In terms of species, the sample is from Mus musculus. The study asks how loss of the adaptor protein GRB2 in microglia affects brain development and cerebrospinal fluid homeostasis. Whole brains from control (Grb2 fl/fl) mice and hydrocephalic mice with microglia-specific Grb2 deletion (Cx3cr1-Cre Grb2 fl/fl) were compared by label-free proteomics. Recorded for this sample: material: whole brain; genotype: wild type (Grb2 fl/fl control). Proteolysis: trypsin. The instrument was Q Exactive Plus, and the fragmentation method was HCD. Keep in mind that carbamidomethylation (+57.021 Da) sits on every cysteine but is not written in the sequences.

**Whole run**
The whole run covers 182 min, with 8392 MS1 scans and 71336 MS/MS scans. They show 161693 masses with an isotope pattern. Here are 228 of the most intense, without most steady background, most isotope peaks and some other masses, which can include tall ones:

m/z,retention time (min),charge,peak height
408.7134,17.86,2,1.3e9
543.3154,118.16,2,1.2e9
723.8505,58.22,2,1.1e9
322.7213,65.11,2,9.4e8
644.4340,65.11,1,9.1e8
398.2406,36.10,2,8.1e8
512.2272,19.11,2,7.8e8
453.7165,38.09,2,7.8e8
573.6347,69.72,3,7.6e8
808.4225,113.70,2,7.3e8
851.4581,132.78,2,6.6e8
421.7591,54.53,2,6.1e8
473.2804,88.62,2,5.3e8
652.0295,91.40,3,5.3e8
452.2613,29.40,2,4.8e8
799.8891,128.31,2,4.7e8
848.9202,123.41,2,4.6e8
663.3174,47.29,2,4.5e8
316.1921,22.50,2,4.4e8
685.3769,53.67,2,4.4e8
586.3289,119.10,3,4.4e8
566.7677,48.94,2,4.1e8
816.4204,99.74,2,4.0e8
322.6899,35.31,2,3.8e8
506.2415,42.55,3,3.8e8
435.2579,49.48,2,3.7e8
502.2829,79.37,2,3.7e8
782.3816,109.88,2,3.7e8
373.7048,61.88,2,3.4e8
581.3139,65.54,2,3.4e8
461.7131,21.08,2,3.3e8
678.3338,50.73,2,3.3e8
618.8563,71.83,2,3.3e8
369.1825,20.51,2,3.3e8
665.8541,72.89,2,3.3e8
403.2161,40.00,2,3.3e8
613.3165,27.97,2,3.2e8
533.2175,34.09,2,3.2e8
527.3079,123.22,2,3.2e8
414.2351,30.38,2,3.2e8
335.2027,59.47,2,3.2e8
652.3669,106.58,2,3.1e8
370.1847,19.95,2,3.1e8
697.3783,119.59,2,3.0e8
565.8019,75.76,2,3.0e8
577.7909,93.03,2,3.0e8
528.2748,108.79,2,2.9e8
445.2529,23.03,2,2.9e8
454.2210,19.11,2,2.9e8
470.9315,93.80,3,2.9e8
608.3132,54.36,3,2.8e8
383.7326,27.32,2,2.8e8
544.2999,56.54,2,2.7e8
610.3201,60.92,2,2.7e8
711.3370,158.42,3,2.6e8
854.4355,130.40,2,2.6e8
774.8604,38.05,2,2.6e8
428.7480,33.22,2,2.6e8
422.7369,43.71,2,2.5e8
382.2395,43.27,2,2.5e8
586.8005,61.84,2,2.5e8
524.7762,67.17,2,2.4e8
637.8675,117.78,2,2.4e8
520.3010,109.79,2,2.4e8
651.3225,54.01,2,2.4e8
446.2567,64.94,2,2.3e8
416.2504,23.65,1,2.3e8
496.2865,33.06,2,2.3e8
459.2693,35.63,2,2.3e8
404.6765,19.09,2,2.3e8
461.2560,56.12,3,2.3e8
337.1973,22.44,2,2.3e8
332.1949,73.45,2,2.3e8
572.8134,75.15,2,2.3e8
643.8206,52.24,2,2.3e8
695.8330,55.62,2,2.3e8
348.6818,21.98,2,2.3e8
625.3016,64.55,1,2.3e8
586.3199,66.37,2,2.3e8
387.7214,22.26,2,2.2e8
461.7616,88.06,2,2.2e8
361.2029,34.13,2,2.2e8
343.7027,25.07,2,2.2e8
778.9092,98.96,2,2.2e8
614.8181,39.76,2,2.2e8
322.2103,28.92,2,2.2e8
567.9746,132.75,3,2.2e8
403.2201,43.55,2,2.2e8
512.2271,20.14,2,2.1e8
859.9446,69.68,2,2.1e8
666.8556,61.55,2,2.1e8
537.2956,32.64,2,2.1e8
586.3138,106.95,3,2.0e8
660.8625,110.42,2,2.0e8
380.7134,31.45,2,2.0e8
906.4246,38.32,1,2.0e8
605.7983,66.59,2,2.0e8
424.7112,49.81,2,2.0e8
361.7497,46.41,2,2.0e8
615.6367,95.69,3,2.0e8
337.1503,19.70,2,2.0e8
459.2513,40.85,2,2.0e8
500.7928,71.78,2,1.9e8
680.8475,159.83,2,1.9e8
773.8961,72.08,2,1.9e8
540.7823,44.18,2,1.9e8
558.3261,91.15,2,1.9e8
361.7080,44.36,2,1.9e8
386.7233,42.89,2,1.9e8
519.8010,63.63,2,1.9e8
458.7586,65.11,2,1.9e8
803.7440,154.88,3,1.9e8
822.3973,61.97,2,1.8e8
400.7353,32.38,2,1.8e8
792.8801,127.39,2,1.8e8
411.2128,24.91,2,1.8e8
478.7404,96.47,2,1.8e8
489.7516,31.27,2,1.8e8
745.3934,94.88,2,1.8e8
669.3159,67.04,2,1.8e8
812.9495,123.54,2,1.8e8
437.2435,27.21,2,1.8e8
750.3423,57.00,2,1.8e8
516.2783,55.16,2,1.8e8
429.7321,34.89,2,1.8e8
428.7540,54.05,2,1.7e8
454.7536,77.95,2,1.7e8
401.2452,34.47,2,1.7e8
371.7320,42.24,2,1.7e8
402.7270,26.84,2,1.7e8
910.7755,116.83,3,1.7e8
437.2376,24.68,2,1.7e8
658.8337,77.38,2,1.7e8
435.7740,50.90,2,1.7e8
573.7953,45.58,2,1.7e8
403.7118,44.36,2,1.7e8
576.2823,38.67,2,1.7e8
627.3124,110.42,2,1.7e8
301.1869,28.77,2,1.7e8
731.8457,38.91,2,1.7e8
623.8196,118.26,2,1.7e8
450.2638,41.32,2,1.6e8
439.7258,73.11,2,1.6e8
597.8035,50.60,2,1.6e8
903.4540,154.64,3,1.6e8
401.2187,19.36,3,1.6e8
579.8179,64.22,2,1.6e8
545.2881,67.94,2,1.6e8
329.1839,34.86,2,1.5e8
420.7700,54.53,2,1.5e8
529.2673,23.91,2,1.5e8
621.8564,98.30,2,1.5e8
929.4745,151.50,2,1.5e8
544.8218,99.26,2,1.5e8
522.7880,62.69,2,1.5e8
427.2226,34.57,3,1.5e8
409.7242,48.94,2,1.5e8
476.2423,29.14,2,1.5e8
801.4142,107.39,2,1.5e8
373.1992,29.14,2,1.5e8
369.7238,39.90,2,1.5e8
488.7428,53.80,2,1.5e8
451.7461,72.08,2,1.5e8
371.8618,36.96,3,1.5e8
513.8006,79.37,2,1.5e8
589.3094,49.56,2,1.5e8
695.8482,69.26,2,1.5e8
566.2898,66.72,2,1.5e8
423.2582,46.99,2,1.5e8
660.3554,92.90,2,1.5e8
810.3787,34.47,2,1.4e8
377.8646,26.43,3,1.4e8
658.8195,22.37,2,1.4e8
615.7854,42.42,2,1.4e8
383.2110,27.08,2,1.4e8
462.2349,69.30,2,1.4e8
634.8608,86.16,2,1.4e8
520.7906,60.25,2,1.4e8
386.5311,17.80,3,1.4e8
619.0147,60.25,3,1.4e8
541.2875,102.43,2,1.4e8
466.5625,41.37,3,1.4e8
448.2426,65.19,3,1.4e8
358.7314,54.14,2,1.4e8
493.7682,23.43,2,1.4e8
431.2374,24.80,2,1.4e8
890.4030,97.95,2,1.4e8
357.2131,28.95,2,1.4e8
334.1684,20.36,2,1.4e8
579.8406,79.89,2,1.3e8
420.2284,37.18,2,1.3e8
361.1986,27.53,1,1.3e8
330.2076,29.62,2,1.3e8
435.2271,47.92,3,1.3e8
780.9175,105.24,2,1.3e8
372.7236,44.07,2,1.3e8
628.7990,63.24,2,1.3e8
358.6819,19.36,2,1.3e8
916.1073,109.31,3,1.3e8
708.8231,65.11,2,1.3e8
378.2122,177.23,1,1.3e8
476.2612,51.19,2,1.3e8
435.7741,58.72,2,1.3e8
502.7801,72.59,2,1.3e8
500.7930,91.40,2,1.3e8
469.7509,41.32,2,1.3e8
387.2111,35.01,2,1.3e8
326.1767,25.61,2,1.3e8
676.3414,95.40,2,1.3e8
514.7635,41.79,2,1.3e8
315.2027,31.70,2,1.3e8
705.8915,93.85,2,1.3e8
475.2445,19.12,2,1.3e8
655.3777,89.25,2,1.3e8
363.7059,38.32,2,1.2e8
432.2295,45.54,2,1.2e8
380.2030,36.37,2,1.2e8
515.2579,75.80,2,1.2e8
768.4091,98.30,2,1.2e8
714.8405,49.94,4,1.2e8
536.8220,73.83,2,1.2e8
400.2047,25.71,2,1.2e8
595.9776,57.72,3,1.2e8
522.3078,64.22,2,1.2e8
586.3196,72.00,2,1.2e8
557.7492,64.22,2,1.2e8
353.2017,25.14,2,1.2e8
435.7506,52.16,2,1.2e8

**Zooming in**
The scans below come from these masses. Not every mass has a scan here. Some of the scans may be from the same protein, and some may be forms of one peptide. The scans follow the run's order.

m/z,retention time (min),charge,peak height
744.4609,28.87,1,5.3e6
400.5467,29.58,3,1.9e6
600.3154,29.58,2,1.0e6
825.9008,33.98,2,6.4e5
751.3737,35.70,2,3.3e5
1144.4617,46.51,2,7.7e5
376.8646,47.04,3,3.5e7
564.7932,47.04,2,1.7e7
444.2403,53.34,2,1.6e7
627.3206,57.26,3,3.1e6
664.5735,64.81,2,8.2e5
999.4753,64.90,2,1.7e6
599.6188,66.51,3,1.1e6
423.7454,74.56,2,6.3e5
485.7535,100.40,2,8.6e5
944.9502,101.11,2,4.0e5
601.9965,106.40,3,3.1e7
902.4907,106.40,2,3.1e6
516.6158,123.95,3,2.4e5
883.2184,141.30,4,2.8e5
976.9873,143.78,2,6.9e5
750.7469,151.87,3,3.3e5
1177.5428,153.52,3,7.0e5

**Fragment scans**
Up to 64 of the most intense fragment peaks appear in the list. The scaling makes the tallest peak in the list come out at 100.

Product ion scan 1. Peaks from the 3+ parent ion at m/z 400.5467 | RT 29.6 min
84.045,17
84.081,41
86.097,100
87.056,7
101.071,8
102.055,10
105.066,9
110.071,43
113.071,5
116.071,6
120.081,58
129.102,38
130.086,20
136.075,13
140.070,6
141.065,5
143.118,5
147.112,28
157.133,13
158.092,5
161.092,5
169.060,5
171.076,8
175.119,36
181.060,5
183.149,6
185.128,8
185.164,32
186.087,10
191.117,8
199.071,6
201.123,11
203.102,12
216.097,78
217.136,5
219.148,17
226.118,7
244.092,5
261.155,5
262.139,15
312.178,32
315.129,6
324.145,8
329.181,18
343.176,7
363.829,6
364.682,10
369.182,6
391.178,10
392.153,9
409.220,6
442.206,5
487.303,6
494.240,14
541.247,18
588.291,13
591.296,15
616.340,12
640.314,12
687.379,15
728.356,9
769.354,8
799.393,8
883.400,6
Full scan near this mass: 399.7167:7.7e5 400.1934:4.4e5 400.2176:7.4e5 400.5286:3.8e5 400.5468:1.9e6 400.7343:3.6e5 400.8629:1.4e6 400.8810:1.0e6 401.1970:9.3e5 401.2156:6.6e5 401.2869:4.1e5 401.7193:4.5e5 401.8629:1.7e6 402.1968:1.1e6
Peak identities: 147.112 (y1 +K) | 262.139 (y2 +D) | 391.178 (y3 +E) | 591.296 (y5 +SL) | 728.356 (y6 +H) | 364.682 (y6++) | 799.393 (y7 +A) | 494.240 (y9++ +ST) | 129.102 (y1-H2O) | 130.086 (y1-NH3) | 442.206 (y8-NH3++) | 185.164 (a2) | 409.220 (AHSL internal) | 84.045 (immonium E-H2O) | 84.081 (immonium K-NH3) | 86.097 (immonium L/I) | 102.055 (immonium E) | 110.071 (immonium H)
Suggested sequence: VISTAHSLEDK
Estimated confidence: 99%

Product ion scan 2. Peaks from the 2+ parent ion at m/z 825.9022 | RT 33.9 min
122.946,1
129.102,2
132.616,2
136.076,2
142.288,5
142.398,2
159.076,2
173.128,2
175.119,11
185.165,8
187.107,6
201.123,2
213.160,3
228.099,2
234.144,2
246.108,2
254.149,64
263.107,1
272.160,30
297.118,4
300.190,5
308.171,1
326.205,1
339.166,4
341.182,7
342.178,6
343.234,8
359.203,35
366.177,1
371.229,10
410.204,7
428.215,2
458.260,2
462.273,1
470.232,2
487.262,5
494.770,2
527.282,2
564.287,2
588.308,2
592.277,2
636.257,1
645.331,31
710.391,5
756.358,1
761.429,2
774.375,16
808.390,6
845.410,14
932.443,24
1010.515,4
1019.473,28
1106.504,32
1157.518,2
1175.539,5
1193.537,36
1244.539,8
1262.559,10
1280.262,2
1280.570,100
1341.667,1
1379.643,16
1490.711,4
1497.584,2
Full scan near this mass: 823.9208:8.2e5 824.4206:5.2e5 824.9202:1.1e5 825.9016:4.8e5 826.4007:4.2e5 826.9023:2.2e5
Peak identities: 175.119 (y1 +R) | 359.203 (y3 +PS) | 487.262 (y4 +Q) | 588.308 (y5 +T) | 645.331 (y6 +G) | 774.375 (y7 +E) | 845.410 (y8 +A) | 932.443 (y9 +S) | 1019.473 (y10 +S) | 1106.504 (y11 +S) | 1193.537 (y12 +S) | 1280.570 (y13 +S) | 1379.643 (y14 +V) | 159.076 (b2 +AS) | 272.160 (b3 +L) | 371.229 (b4 +V) | 458.260 (b5 +S) | 342.178 (y3-NH3) | 470.232 (y4-NH3) | 756.358 (y7-H2O) | 1262.559 (y13-H2O) | 254.149 (b3-H2O) | 527.282 (b6-H2O) | 343.234 (a4) | 173.128 (SL-CO internal) | 185.165 (LV-CO internal) | 187.107 (VS internal) | 201.123 (SL internal) | 213.160 (LV internal) | 228.099 (SSA-H2O internal) | 246.108 (SSA internal) | 300.190 (SLV internal)
Suggested sequence: ASLVSSSSSAEGTQPSR
Estimated confidence: 99%

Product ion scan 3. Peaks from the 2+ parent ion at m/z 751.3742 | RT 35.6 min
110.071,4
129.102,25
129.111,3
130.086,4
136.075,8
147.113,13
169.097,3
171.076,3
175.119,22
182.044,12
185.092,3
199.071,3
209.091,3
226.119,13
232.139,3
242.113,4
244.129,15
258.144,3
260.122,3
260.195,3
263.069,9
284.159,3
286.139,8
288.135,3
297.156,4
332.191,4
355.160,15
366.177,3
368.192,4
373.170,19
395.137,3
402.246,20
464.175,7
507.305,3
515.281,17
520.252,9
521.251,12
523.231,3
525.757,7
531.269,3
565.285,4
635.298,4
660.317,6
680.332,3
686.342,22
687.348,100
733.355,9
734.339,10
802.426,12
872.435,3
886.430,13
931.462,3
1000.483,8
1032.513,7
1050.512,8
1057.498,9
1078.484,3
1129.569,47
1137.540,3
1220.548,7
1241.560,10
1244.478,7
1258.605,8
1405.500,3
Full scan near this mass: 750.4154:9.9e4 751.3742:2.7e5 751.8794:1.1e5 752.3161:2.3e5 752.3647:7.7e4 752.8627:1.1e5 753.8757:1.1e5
Peak identities: 147.113 (y1 +K) | 260.195 (y2 +L) | 802.426 (y7) | 931.462 (y8 +E) | 1032.513 (y9 +T) | 1129.569 (y10 +P) | 565.285 (y10++) | 1258.605 (y11 +E) | 244.129 (b2 +DK) | 373.170 (b3 +E) | 129.102 (y1-H2O) | 130.086 (y1-NH3) | 226.119 (b2-H2O) | 355.160 (b3-H2O)
Suggested sequence: DKEPTEGQEEVLK
Estimated confidence: 99%

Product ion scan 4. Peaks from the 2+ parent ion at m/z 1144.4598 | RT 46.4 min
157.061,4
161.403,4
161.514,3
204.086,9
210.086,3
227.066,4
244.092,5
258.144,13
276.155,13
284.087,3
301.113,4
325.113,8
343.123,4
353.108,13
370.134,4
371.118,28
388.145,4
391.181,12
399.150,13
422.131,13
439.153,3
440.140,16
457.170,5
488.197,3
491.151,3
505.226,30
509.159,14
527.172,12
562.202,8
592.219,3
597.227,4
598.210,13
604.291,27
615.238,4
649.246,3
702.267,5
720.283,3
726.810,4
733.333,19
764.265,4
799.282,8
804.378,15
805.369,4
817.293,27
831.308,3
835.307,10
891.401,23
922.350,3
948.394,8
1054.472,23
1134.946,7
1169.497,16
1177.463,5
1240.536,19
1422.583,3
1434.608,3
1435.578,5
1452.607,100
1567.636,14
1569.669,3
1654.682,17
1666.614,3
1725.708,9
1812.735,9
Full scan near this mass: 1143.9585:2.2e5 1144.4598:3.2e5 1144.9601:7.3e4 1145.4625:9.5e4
Peak identities: none
Suggested sequence: no peptide assigned

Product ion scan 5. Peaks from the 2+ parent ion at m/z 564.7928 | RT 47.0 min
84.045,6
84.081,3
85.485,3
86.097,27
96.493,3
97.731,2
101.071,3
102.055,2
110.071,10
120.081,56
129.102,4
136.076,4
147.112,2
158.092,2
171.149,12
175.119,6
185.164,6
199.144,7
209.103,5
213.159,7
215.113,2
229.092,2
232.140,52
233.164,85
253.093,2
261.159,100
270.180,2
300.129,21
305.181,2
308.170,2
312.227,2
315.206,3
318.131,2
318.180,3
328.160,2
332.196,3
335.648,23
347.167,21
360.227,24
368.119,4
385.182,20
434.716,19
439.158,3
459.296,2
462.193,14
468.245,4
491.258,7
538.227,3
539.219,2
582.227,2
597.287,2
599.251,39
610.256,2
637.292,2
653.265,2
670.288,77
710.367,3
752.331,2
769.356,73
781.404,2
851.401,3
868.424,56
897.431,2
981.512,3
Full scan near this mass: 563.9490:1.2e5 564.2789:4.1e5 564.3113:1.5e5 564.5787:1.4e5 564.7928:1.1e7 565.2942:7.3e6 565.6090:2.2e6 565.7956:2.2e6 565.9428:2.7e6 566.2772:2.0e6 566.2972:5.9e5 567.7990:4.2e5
Peak identities: 175.119 (y1 +R) | 232.140 (y2 +G) | 347.167 (y3 +D) | 462.193 (y4 +D) | 599.251 (y5 +H) | 300.129 (y5++) | 670.288 (y6 +A) | 335.648 (y6++) | 769.356 (y7 +V) | 385.182 (y7++) | 868.424 (y8 +V) | 434.716 (y8++) | 981.512 (y9 +L) | 491.258 (y9++) | 261.159 (b2 +FL) | 360.227 (b3 +V) | 459.296 (b4 +V) | 158.092 (y1-NH3) | 215.113 (y2-NH3) | 582.227 (y5-NH3) | 653.265 (y6-NH3) | 752.331 (y7-NH3) | 851.401 (y8-NH3) | 233.164 (a2) | 171.149 (VV-CO internal) | 185.164 (LV-CO internal) | 199.144 (VV internal) | 209.103 (AH internal) | 213.159 (LV internal) | 253.093 (HD internal) | 270.180 (VVA internal) | 308.170 (VAH internal) | 312.227 (LVV internal) | 368.119 (HDD internal) | 439.158 (AHDD internal) | 86.097 (immonium L/I) | 110.071 (immonium H) | 120.081 (immonium F)
Suggested sequence: FLVVAHDDGR
Estimated confidence: 99%
Further peaks fit a co-eluting peptide: QGTFHSQQALEYGTK (3+), giving 147.112 (y1) | 305.181 (y3) | 468.245 (y4) | 597.287 (y5) | 710.367 (y6) | 781.404 (y7)

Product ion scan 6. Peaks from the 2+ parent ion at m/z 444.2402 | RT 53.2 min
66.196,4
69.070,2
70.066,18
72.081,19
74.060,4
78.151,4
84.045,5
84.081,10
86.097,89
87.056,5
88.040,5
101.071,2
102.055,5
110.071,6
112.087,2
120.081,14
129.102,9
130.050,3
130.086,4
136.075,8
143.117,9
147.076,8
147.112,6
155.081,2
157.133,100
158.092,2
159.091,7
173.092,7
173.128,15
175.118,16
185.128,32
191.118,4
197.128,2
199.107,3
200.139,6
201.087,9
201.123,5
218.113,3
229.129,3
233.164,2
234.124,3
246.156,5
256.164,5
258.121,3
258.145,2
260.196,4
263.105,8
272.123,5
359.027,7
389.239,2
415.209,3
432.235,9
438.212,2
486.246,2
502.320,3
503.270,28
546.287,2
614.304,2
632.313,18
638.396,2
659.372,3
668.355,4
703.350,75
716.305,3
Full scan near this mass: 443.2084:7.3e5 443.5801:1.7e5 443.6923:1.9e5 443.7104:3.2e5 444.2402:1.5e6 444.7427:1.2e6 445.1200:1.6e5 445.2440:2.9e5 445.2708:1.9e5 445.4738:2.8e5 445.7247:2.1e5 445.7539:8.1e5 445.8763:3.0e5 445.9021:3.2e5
Peak identities: 175.118 (y1 +R) | 246.156 (y2 +A) | 432.235 (y3 +W) | 503.270 (y4 +A) | 201.087 (b2 +AE) | 272.123 (b3 +A) | 158.092 (y1-NH3) | 229.129 (y2-NH3) | 415.209 (y3-NH3) | 486.246 (y4-NH3) | 173.092 (a2) | 256.164 (ALA internal) | 84.045 (immonium E-H2O) | 86.097 (immonium L/I) | 102.055 (immonium E) | 112.087 (immonium R-NH3) | 159.091 (immonium W)
Suggested sequence: AEALAWAR
Estimated confidence: 98%

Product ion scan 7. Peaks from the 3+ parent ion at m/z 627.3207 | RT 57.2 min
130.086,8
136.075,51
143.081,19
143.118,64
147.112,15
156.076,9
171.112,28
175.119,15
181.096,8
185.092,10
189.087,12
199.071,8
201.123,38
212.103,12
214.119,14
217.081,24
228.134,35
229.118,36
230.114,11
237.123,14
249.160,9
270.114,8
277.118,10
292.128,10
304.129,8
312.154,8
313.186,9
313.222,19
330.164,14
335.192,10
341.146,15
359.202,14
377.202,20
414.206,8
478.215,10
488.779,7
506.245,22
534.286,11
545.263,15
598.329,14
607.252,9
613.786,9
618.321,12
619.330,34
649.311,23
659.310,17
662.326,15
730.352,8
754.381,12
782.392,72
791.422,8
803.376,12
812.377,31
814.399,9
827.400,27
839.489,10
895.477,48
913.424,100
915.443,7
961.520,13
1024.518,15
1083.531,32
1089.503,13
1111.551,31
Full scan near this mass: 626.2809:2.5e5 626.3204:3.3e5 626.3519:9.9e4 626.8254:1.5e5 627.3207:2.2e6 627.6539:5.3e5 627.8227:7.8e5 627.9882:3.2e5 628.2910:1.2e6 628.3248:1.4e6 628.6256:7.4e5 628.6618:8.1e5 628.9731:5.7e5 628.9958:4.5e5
Peak identities: 156.076 (y1 +H) | 478.215 (y4 +HAN) | 607.252 (y5 +E) | 304.129 (y5++) | 803.376 (y7 +PV) | 1089.503 (y10 +TAN) | 613.786 (y11++ +H) | 229.118 (b2 +VE) | 201.123 (a2)
Suggested sequence: VEVNVIHTANPVEHANH
Estimated confidence: 85%

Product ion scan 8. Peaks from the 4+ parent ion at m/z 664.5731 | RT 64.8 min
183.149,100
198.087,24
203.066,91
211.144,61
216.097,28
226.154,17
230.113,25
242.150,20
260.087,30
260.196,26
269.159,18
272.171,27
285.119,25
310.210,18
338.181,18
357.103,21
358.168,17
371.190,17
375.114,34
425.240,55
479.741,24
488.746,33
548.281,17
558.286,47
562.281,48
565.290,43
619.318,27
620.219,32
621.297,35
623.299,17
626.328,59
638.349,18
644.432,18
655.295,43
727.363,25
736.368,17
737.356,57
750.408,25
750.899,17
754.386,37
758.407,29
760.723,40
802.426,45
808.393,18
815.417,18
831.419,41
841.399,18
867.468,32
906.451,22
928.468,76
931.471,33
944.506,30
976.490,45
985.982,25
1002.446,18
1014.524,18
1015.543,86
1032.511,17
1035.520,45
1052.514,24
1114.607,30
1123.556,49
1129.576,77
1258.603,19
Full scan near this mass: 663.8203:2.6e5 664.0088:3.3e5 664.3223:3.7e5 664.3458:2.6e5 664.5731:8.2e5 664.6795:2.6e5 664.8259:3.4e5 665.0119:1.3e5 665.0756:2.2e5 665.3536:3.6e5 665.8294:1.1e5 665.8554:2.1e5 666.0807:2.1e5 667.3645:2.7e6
Peak identities: 260.196 (y2 +LK) | 802.426 (y7) | 931.471 (y8 +E) | 1032.511 (y9 +T) | 1129.576 (y10 +P) | 565.290 (y10++) | 1258.603 (y11 +E) | 815.417 (y14++ +KDK) | 928.468 (y16++ +PE) | 619.318 (y16+++) | 985.982 (y17++ +D) | 1035.520 (y18++ +V) | 760.723 (y20+++ +PI) | 203.066 (b2 +SD) | 260.087 (b3 +G) | 375.114 (b4 +D) | 621.297 (y11-NH3++) | 357.103 (b4-H2O) | 310.210 (PIV internal) | 425.240 (DPIV internal) | 727.363 (PEKDKE internal)
Suggested sequence: SDGDPIVDPEKDKEPTEGQEEVLK selected as M+1
Estimated confidence: 99%

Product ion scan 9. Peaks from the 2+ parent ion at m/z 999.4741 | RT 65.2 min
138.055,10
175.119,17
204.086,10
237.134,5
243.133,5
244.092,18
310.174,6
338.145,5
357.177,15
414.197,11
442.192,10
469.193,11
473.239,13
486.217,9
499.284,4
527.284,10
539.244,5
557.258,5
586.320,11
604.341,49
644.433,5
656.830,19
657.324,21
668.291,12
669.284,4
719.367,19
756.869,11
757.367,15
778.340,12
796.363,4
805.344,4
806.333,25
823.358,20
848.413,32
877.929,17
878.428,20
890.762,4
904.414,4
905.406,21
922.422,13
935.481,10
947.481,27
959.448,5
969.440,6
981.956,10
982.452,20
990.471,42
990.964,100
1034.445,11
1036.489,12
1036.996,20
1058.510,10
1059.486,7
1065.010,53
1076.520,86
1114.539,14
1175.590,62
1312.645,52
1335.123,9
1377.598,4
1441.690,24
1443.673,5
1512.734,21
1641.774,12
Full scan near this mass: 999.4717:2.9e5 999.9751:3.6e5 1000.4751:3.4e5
Peak identities: 175.119 (y1 +R) | 604.341 (y5) | 719.367 (y6 +D) | 848.413 (y7 +E) | 947.481 (y8 +V) | 1076.520 (y9 +E) | 1175.590 (y10 +V) | 1312.645 (y11 +H) | 656.830 (y11++) | 1441.690 (y12 +E) | 1512.734 (y13 +A) | 756.869 (y13++) | 1641.774 (y14 +E) | 877.929 (y15++ +L) | 244.092 (b2 +QD) | 357.177 (b3 +L) | 486.217 (b4 +E) | 557.258 (b5 +A) | 823.358 (b7 +EH) | 922.422 (b8 +V) | 1058.510 (y9-H2O) | 1059.486 (y9-NH3) | 469.193 (b4-NH3) | 539.244 (b5-H2O) | 668.291 (b6-H2O) | 805.344 (b7-H2O) | 806.333 (b7-NH3) | 904.414 (b8-H2O) | 905.406 (b8-NH3) | 1034.445 (b9-NH3) | 990.471 (prec-H2O++) | 990.964 (prec-NH3++) | 237.134 (HV internal) | 243.133 (LE internal) | 338.145 (AEH internal) | 757.367 (y13++ isotope) | 878.428 (y15++ isotope)
Suggested sequence: QDLEAEHVEVEDTTLNR
Estimated confidence: 99%

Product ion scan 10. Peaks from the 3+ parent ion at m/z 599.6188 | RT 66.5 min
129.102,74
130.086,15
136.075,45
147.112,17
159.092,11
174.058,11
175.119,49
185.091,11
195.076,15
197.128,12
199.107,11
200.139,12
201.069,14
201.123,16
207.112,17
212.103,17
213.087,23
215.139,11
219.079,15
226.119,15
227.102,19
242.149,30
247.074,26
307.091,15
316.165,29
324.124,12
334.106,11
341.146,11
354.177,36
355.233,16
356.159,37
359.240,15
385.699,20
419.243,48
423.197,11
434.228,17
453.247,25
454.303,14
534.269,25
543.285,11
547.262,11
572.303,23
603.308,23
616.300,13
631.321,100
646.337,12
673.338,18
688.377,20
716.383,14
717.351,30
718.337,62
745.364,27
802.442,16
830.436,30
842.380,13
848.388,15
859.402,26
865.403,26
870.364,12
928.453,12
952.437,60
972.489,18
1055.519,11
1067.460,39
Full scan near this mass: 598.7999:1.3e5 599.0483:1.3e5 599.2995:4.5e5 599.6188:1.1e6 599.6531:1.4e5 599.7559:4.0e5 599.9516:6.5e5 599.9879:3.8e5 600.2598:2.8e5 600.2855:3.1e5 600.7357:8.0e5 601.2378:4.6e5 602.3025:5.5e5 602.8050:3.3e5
Peak identities: 175.119 (y1 +R) | 419.243 (y3 +IM) | 534.269 (y4 +D) | 631.321 (y5 +P) | 316.165 (y5++) | 745.364 (y6 +N) | 859.402 (y7 +N) | 972.489 (y8 +L) | 212.103 (b2 +NP) | 341.146 (b3 +E) | 842.380 (y7-NH3) | 195.076 (b2-NH3)
Suggested sequence: NPEISHM[+15.9949]LNNPDIMR
Estimated confidence: 99%

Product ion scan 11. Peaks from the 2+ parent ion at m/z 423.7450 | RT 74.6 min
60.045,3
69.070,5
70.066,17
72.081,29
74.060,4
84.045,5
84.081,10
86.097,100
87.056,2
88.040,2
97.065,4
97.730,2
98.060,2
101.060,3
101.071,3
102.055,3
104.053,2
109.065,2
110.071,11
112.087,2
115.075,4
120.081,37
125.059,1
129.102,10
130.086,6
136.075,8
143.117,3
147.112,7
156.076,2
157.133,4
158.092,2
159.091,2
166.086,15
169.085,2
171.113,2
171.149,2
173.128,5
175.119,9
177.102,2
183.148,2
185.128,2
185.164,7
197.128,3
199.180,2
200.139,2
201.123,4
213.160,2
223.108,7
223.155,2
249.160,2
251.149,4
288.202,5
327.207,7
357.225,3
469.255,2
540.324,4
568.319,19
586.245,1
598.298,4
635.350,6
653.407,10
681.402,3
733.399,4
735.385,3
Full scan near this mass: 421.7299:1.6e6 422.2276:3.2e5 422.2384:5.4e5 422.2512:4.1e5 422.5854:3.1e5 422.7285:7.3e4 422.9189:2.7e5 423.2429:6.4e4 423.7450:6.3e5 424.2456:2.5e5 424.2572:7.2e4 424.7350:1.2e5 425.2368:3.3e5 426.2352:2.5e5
Peak identities: 166.086 (y1 +F) | 733.399 (y6) | 201.123 (b2 +LS) | 357.225 (b3 +R) | 568.319 (b5 +PN) | 681.402 (b6 +I) | 173.128 (a2) | 540.324 (a5) | 653.407 (a6) | 60.045 (immonium S) | 70.066 (immonium P) | 86.097 (immonium L/I) | 87.056 (immonium N) | 112.087 (immonium R-NH3) | 120.081 (immonium F)
Suggested sequence: LSRPNIF
Estimated confidence: 30%

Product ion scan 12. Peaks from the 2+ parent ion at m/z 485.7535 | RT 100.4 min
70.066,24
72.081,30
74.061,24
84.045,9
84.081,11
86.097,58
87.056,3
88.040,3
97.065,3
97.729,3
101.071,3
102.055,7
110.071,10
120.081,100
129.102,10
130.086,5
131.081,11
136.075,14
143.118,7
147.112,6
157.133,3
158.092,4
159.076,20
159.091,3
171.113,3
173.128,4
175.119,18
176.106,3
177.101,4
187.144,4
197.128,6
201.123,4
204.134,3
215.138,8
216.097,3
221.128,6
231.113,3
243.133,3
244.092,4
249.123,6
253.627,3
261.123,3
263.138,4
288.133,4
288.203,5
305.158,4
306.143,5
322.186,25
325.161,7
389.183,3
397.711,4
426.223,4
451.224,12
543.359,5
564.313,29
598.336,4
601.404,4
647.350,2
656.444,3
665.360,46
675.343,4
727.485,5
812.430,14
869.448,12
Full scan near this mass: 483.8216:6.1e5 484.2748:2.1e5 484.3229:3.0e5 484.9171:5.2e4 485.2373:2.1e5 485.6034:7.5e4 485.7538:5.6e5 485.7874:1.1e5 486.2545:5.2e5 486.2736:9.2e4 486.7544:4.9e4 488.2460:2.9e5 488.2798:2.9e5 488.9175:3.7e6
Peak identities: 175.119 (y1 +R) | 322.186 (y2 +F) | 451.224 (y3 +E) | 564.313 (y4 +L) | 665.360 (y5 +T) | 812.430 (y6 +F) | 869.448 (y7 +G) | 159.076 (b2 +TG) | 306.143 (b3 +F) | 158.092 (y1-NH3) | 305.158 (y2-NH3) | 647.350 (y5-H2O) | 397.711 (y6-H2O++) | 426.223 (y7-H2O++) | 288.133 (b3-H2O) | 389.183 (b4-H2O) | 74.061 (a1) | 131.081 (a2) | 187.144 (TL-CO internal) | 197.128 (TL-H2O internal) | 215.138 (TL internal) | 221.128 (FT-CO internal) | 231.113 (FT-H2O internal) | 243.133 (LE internal) | 249.123 (FT internal) | 84.045 (immonium E-H2O) | 86.097 (immonium L/I) | 102.055 (immonium E) | 120.081 (immonium F)
Suggested sequence: TGFTLEFR
Estimated confidence: 99%

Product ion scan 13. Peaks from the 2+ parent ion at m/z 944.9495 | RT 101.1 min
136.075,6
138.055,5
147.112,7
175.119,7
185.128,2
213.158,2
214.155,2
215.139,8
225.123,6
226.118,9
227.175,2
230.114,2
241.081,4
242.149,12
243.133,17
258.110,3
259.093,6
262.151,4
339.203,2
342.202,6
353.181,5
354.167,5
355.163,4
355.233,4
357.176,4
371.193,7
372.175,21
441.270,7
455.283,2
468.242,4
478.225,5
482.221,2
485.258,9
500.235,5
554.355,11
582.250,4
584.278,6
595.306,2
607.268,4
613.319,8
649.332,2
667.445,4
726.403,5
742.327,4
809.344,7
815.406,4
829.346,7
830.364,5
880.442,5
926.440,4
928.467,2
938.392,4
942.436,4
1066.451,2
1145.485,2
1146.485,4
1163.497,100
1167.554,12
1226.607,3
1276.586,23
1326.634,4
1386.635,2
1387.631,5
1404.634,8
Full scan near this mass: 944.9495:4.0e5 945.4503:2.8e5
Peak identities: 175.119 (y1 +R) | 262.151 (y2 +S) | 478.225 (y4 +SE) | 607.268 (y5 +E) | 809.344 (y7 +AM) | 938.392 (y8 +E) | 1066.451 (y9 +Q) | 1163.497 (y10 +P) | 582.250 (y10++) | 1276.586 (y11 +L) | 1404.634 (y12 +Q) | 243.133 (b2 +LE) | 372.175 (b3 +E) | 485.258 (b4 +L) | 613.319 (b5 +Q) | 726.403 (b6 +L) | 1145.485 (y10-H2O) | 1146.485 (y10-NH3) | 1386.635 (y12-H2O) | 1387.631 (y12-NH3) | 225.123 (b2-H2O) | 354.167 (b3-H2O) | 595.306 (b5-H2O) | 215.139 (a2) | 214.155 (LQ-CO internal) | 226.118 (PQ internal) | 230.114 (QE-CO internal) | 241.081 (EE-H2O internal) | 242.149 (LQ internal) | 258.110 (QE internal) | 259.093 (EE internal) | 339.203 (QLP internal) | 353.181 (ELQ-H2O internal) | 355.163 (PQE internal) | 355.233 (LQL internal) | 371.193 (ELQ internal) | 468.242 (LPQE internal) | 500.235 (EELQ internal)
Suggested sequence: LEELQLPQEAMESESR
Estimated confidence: 99%

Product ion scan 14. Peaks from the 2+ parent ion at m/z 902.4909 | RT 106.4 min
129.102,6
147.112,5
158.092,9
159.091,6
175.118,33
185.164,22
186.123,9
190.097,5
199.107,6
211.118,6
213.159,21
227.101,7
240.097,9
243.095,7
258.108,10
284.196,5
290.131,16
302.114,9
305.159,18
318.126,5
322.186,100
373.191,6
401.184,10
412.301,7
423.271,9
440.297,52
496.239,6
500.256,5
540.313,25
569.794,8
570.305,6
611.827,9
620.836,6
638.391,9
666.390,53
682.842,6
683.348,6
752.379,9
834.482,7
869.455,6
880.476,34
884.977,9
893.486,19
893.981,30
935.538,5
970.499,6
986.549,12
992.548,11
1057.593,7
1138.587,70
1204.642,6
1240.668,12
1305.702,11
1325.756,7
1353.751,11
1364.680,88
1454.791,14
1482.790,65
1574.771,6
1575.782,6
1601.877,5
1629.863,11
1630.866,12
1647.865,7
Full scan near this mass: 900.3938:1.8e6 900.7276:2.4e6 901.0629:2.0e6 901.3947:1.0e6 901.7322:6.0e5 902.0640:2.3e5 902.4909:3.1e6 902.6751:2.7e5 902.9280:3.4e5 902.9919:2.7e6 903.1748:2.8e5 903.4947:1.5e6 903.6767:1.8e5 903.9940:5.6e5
Against scan 12, the neutral mass is about 833.47 Da heavier. Shared peaks include scan 12's y1, y2 and y7. Shifted by that mass: scan 12's b2 to 992.548 (b10 here).
Peak identities: 175.118 (y1 +R) | 322.186 (y2 +F) | 869.455 (y7) | 970.499 (y8 +T) | 1138.587 (y10 +PA) | 569.794 (y10++) | 1364.680 (y12 +PE) | 682.842 (y12++) | 213.159 (b2 +LV) | 284.196 (b3 +A) | 440.297 (b4 +R) | 666.390 (b6 +PE) | 834.482 (b8 +PA) | 992.548 (b10 +TG) | 1240.668 (b12 +FT) | 620.836 (b12++) | 1353.751 (b13 +L) | 1482.790 (b14 +E) | 1629.863 (b15 +F) | 158.092 (y1-NH3) | 305.159 (y2-NH3) | 752.379 (y13-NH3++) | 423.271 (b4-NH3) | 611.827 (b12-H2O++) | 185.164 (a2) | 412.301 (a4) | 638.391 (a6) | 1325.756 (a13) | 1454.791 (a14) | 893.486 (prec-H2O++) | 893.981 (prec-NH3++) | 199.107 (PE-CO internal) | 227.101 (PE internal) | 496.239 (PEPAT internal) | 683.348 (y12++ isotope) | 1630.866 (b15 isotope)
Suggested sequence: LVARPEPATGFTLEFR
Estimated confidence: 99%

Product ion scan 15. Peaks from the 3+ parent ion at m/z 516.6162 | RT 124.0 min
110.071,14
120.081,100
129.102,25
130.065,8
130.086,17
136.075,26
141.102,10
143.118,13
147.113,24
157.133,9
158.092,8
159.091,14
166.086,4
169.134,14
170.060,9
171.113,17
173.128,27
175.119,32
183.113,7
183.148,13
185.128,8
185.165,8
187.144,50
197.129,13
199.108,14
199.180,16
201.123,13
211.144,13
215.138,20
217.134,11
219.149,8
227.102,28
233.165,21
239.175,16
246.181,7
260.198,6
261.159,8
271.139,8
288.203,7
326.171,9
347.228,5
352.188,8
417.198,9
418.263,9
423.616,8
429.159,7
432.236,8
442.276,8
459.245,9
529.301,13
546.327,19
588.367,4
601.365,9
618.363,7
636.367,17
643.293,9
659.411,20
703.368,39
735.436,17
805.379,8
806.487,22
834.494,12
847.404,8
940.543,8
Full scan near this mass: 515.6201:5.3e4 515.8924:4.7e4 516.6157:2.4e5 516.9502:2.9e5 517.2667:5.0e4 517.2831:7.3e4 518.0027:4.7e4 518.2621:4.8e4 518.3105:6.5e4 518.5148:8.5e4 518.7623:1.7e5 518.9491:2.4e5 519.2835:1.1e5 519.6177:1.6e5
Peak identities: 147.113 (y1 +K) | 260.198 (y2 +L) | 347.228 (y3 +S) | 418.263 (y4 +A) | 546.327 (y5 +Q) | 659.411 (y6 +L) | 806.487 (y7 +F) | 215.138 (b2 +TI) | 417.198 (b4 +SD) | 643.293 (b6 +PE) | 129.102 (y1-H2O) | 130.086 (y1-NH3) | 201.123 (y4-NH3++) | 529.301 (y5-NH3) | 197.129 (b2-H2O) | 187.144 (a2) | 326.171 (PEV internal) | 429.159 (SDPE internal) | 120.081 (immonium F)
Suggested sequence: TISDPEVFLQASLK
Estimated confidence: 99%

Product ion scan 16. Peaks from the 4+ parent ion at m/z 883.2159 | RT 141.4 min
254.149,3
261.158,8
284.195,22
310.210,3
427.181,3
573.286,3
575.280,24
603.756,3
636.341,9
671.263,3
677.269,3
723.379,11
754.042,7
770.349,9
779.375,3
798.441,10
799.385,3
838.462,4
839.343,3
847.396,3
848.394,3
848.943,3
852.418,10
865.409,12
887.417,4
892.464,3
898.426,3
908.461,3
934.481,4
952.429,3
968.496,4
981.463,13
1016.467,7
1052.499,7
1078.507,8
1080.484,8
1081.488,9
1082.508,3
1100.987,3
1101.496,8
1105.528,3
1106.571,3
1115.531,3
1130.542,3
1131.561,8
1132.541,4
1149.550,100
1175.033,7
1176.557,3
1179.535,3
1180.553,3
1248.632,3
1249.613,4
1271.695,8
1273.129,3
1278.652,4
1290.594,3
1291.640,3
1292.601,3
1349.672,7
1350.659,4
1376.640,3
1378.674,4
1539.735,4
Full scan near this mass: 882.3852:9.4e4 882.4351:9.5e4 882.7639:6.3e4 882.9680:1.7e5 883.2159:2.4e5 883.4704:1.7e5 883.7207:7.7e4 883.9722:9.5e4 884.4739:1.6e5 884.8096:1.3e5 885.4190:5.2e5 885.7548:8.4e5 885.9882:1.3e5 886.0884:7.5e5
Peak identities: 636.341 (y6) | 723.379 (y7 +S) | 852.418 (y8 +E) | 981.463 (y9 +E) | 1052.499 (y10 +A) | 1149.550 (y11 +P) | 575.280 (y11++) | 1248.632 (y12 +V) | 1349.672 (y13 +T) | 284.195 (b3 +AVL) | 1132.541 (y11-NH3) | 838.462 (b9-H2O) | 968.496 (b19-H2O++) | 427.181 (PAEE internal) | 671.263 (PDSDQQ internal)
Suggested sequence: AVLITDGSVLKPDSDQQVSILTVPAEESGSFAVR selected as M+1
Estimated confidence: 65%
Runners-up: AVLITDGSVLKPDSDQ[+0.9840]QVSILTVPAEESGSFAVR, probability 10%; AVLITDGSVLKPDSDQQ[+0.9840]VSILTVPAEESGSFAVR, probability 10%
A deamidated peptide is hard to tell from a heavier isotope of the unmodified one.

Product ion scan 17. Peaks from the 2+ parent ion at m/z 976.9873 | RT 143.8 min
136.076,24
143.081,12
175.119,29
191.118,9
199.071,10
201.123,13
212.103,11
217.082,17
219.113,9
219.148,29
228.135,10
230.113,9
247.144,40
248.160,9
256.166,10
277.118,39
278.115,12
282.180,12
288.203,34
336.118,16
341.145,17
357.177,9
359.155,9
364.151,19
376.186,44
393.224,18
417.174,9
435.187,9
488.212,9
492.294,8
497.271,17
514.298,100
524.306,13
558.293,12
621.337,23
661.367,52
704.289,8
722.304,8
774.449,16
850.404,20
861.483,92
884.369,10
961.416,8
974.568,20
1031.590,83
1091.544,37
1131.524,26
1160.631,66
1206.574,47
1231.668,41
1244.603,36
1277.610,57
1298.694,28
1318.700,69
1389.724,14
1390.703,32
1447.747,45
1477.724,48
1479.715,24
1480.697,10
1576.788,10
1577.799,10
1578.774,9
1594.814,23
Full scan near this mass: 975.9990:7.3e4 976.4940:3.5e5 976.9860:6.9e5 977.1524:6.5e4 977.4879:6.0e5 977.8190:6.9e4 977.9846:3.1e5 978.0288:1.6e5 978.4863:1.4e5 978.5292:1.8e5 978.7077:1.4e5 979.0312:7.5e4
Peak identities: 175.119 (y1 +R) | 288.203 (y2 +L) | 514.298 (y4 +PE) | 661.367 (y5 +F) | 774.449 (y6 +L) | 861.483 (y7 +S) | 974.568 (y8 +I) | 1031.590 (y9 +G) | 1160.631 (y10 +E) | 1231.668 (y11 +A) | 1318.700 (y12 +S) | 1447.747 (y13 +E) | 1594.814 (y14 +F) | 143.081 (b2 +AA) | 230.113 (b3 +S) | 359.155 (b4 +E) | 722.304 (b7 +FES) | 497.271 (y4-NH3) | 1576.788 (y14-H2O) | 1577.799 (y14-NH3) | 212.103 (b3-H2O) | 341.145 (b4-H2O) | 488.212 (b5-H2O) | 704.289 (b7-H2O) | 199.071 (SE-H2O internal) | 201.123 (IS internal) | 217.082 (SE internal) | 277.118 (EF internal) | 364.151 (SEF internal) | 435.187 (ASEF internal)
Suggested sequence: AASEFESAEGISLFPELR
Estimated confidence: 99%
Further peaks fit a co-eluting peptide: VFEVSLADLQNDEVAFR (2+), giving 247.144 (b2) | 376.186 (b3) | 393.224 (y3) | 492.294 (y4) | 621.337 (y5) | 850.404 (y7) | 1091.544 (y9) | 1206.574 (y10) | 1277.610 (y11) | 1390.703 (y12) | 1477.724 (y13)

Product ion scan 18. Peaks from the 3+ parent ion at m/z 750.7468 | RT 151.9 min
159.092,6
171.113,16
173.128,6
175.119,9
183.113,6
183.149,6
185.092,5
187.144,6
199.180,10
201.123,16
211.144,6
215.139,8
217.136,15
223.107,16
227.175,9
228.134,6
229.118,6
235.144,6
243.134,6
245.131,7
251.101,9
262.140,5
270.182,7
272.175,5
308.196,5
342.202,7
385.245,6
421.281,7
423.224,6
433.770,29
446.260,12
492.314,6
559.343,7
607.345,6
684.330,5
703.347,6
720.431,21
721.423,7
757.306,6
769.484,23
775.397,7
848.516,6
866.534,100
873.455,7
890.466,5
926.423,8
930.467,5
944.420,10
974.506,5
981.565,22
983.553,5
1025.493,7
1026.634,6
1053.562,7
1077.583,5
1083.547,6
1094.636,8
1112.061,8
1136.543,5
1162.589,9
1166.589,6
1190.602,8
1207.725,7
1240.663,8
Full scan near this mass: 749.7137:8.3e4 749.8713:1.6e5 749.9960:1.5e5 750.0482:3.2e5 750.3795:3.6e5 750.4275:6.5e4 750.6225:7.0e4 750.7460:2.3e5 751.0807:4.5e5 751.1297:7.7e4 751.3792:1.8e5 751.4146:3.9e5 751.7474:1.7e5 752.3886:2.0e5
Peak identities: 262.140 (y2 +DK) | 446.260 (y4 +AL) | 559.343 (y5 +I) | 769.484 (y7 +PL) | 385.245 (y7++) | 866.534 (y8 +P) | 433.770 (y8++) | 981.565 (y9 +D) | 1094.636 (y10 +L) | 1207.725 (y11 +L) | 171.113 (b2 +GI) | 270.182 (b3 +V) | 944.420 (b9) | 848.516 (y8-H2O) | 926.423 (b9-H2O) | 1025.493 (b10-H2O) | 173.128 (VT-CO internal) | 183.113 (VT-H2O internal) | 183.149 (PL-CO internal) | 199.180 (LL-CO internal) | 201.123 (VT internal) | 211.144 (PL internal) | 227.175 (LL internal) | 229.118 (LD internal) | 308.196 (PPL internal) | 342.202 (LLD internal) | 421.281 (PPLI internal) | 423.224 (LDPP internal) | 492.314 (PPLIA internal)
Suggested sequence: GIVTENDNTVLLDPPLIALDK
Estimated confidence: 99%

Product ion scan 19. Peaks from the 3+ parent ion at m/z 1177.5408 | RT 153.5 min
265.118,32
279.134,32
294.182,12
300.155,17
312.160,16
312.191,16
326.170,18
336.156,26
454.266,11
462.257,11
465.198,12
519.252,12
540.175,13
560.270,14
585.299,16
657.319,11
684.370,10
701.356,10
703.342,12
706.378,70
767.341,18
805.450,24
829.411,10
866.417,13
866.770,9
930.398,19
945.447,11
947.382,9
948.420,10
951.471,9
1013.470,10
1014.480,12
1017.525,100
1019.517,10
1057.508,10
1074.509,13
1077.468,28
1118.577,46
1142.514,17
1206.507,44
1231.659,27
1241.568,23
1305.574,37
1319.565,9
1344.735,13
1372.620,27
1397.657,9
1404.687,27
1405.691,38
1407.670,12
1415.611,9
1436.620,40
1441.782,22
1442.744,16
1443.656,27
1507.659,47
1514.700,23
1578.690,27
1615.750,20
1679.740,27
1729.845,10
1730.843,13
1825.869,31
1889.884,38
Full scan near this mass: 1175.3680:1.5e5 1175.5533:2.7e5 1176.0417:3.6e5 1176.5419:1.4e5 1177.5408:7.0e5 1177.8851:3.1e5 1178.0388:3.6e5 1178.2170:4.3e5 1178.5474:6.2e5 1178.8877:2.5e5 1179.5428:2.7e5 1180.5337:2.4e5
Peak identities: 462.257 (y4) | 706.378 (y6 +PF) | 805.450 (y7 +V) | 1017.525 (y9 +PD) | 1118.577 (y10 +T) | 1231.659 (y11 +L) | 1344.735 (y12 +I) | 300.155 (b3 +VEA) | 585.299 (b6 +VDA) | 947.382 (b9 +DCS) | 1319.565 (b12 +PQF) | 1407.670 (y24-NH3++) | 294.182 (LTP-H2O internal) | 312.191 (LTP internal) | 540.175 (CSYE internal) | 560.270 (PFTVD internal)
Suggested sequence: VEAVDADCSPQFSQICSYEILTPDVPFTVDK
Estimated confidence: 90%

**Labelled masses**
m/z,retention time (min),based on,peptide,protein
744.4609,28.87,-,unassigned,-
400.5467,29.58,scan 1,VISTAHSLEDK,Cryzl1
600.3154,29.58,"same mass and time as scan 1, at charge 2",VISTAHSLEDK,Cryzl1
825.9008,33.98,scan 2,ASLVSSSSSAEGTQPSR,Ubqln1
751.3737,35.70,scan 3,DKEPTEGQEEVLK,Smarcc2
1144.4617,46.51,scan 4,unassigned,-
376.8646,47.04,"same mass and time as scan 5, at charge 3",FLVVAHDDGR,Fscn1
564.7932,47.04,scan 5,FLVVAHDDGR,Fscn1
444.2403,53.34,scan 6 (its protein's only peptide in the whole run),AEALAWAR,Chtf18 (rests on one peptide)
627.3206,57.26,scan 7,VEVNVIHTANPVEHANH,Clstn1
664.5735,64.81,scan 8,SDGDPIVDPEKDKEPTEGQEEVLK selected as M+1,Smarcc2
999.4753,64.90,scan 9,QDLEAEHVEVEDTTLNR,Bola2
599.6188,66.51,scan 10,NPEISHM[+15.9949]LNNPDIMR,Ubqln1
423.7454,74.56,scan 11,LSRPNIF (only a guess),"Smarcc2 (or a close relative), if the peptide is right"
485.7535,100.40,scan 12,TGFTLEFR,Fscn1
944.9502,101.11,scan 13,LEELQLPQEAMESESR,Bcan
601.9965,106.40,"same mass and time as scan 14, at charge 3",LVARPEPATGFTLEFR,Fscn1
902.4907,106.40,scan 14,LVARPEPATGFTLEFR,Fscn1
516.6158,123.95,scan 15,TISDPEVFLQASLK,Arhgef7
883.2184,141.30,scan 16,AVLITDGSVLKPDSDQQVSILTVPAEESGSFAVR selected as M+1 (uncertain),Chm
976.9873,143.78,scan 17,AASEFESAEGISLFPELR,Clstn1
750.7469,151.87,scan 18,GIVTENDNTVLLDPPLIALDK,Clstn1
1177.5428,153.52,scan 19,VEAVDADCSPQFSQICSYEILTPDVPFTVDK,Clstn1

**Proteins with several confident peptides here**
- Scans 2 and 10: 2 peptides of Ubiquilin-1 (Ubqln1, Q8R317). These scans cover residues 213-227 and 288-304 of its 582 residues.
- Scans 3 and 8: 2 peptides of SWI/SNF complex subunit SMARCC2 (Smarcc2, Q6PDG5). These scans cover residues 813-836 of its 1213 residues. Scan 11 may belong here too.
- Scans 5, 12 and 14: 3 peptides of Fascin (Fscn1, Q61553). These scans cover residues 91-100 and 202-217 of its 493 residues.
- Scans 7, 17, 18 and 19: 4 peptides of Calsyntenin-1 (Clstn1, Q9EPL2). These scans cover residues 44-64, 185-215, 666-683 and 808-824 of its 979 residues.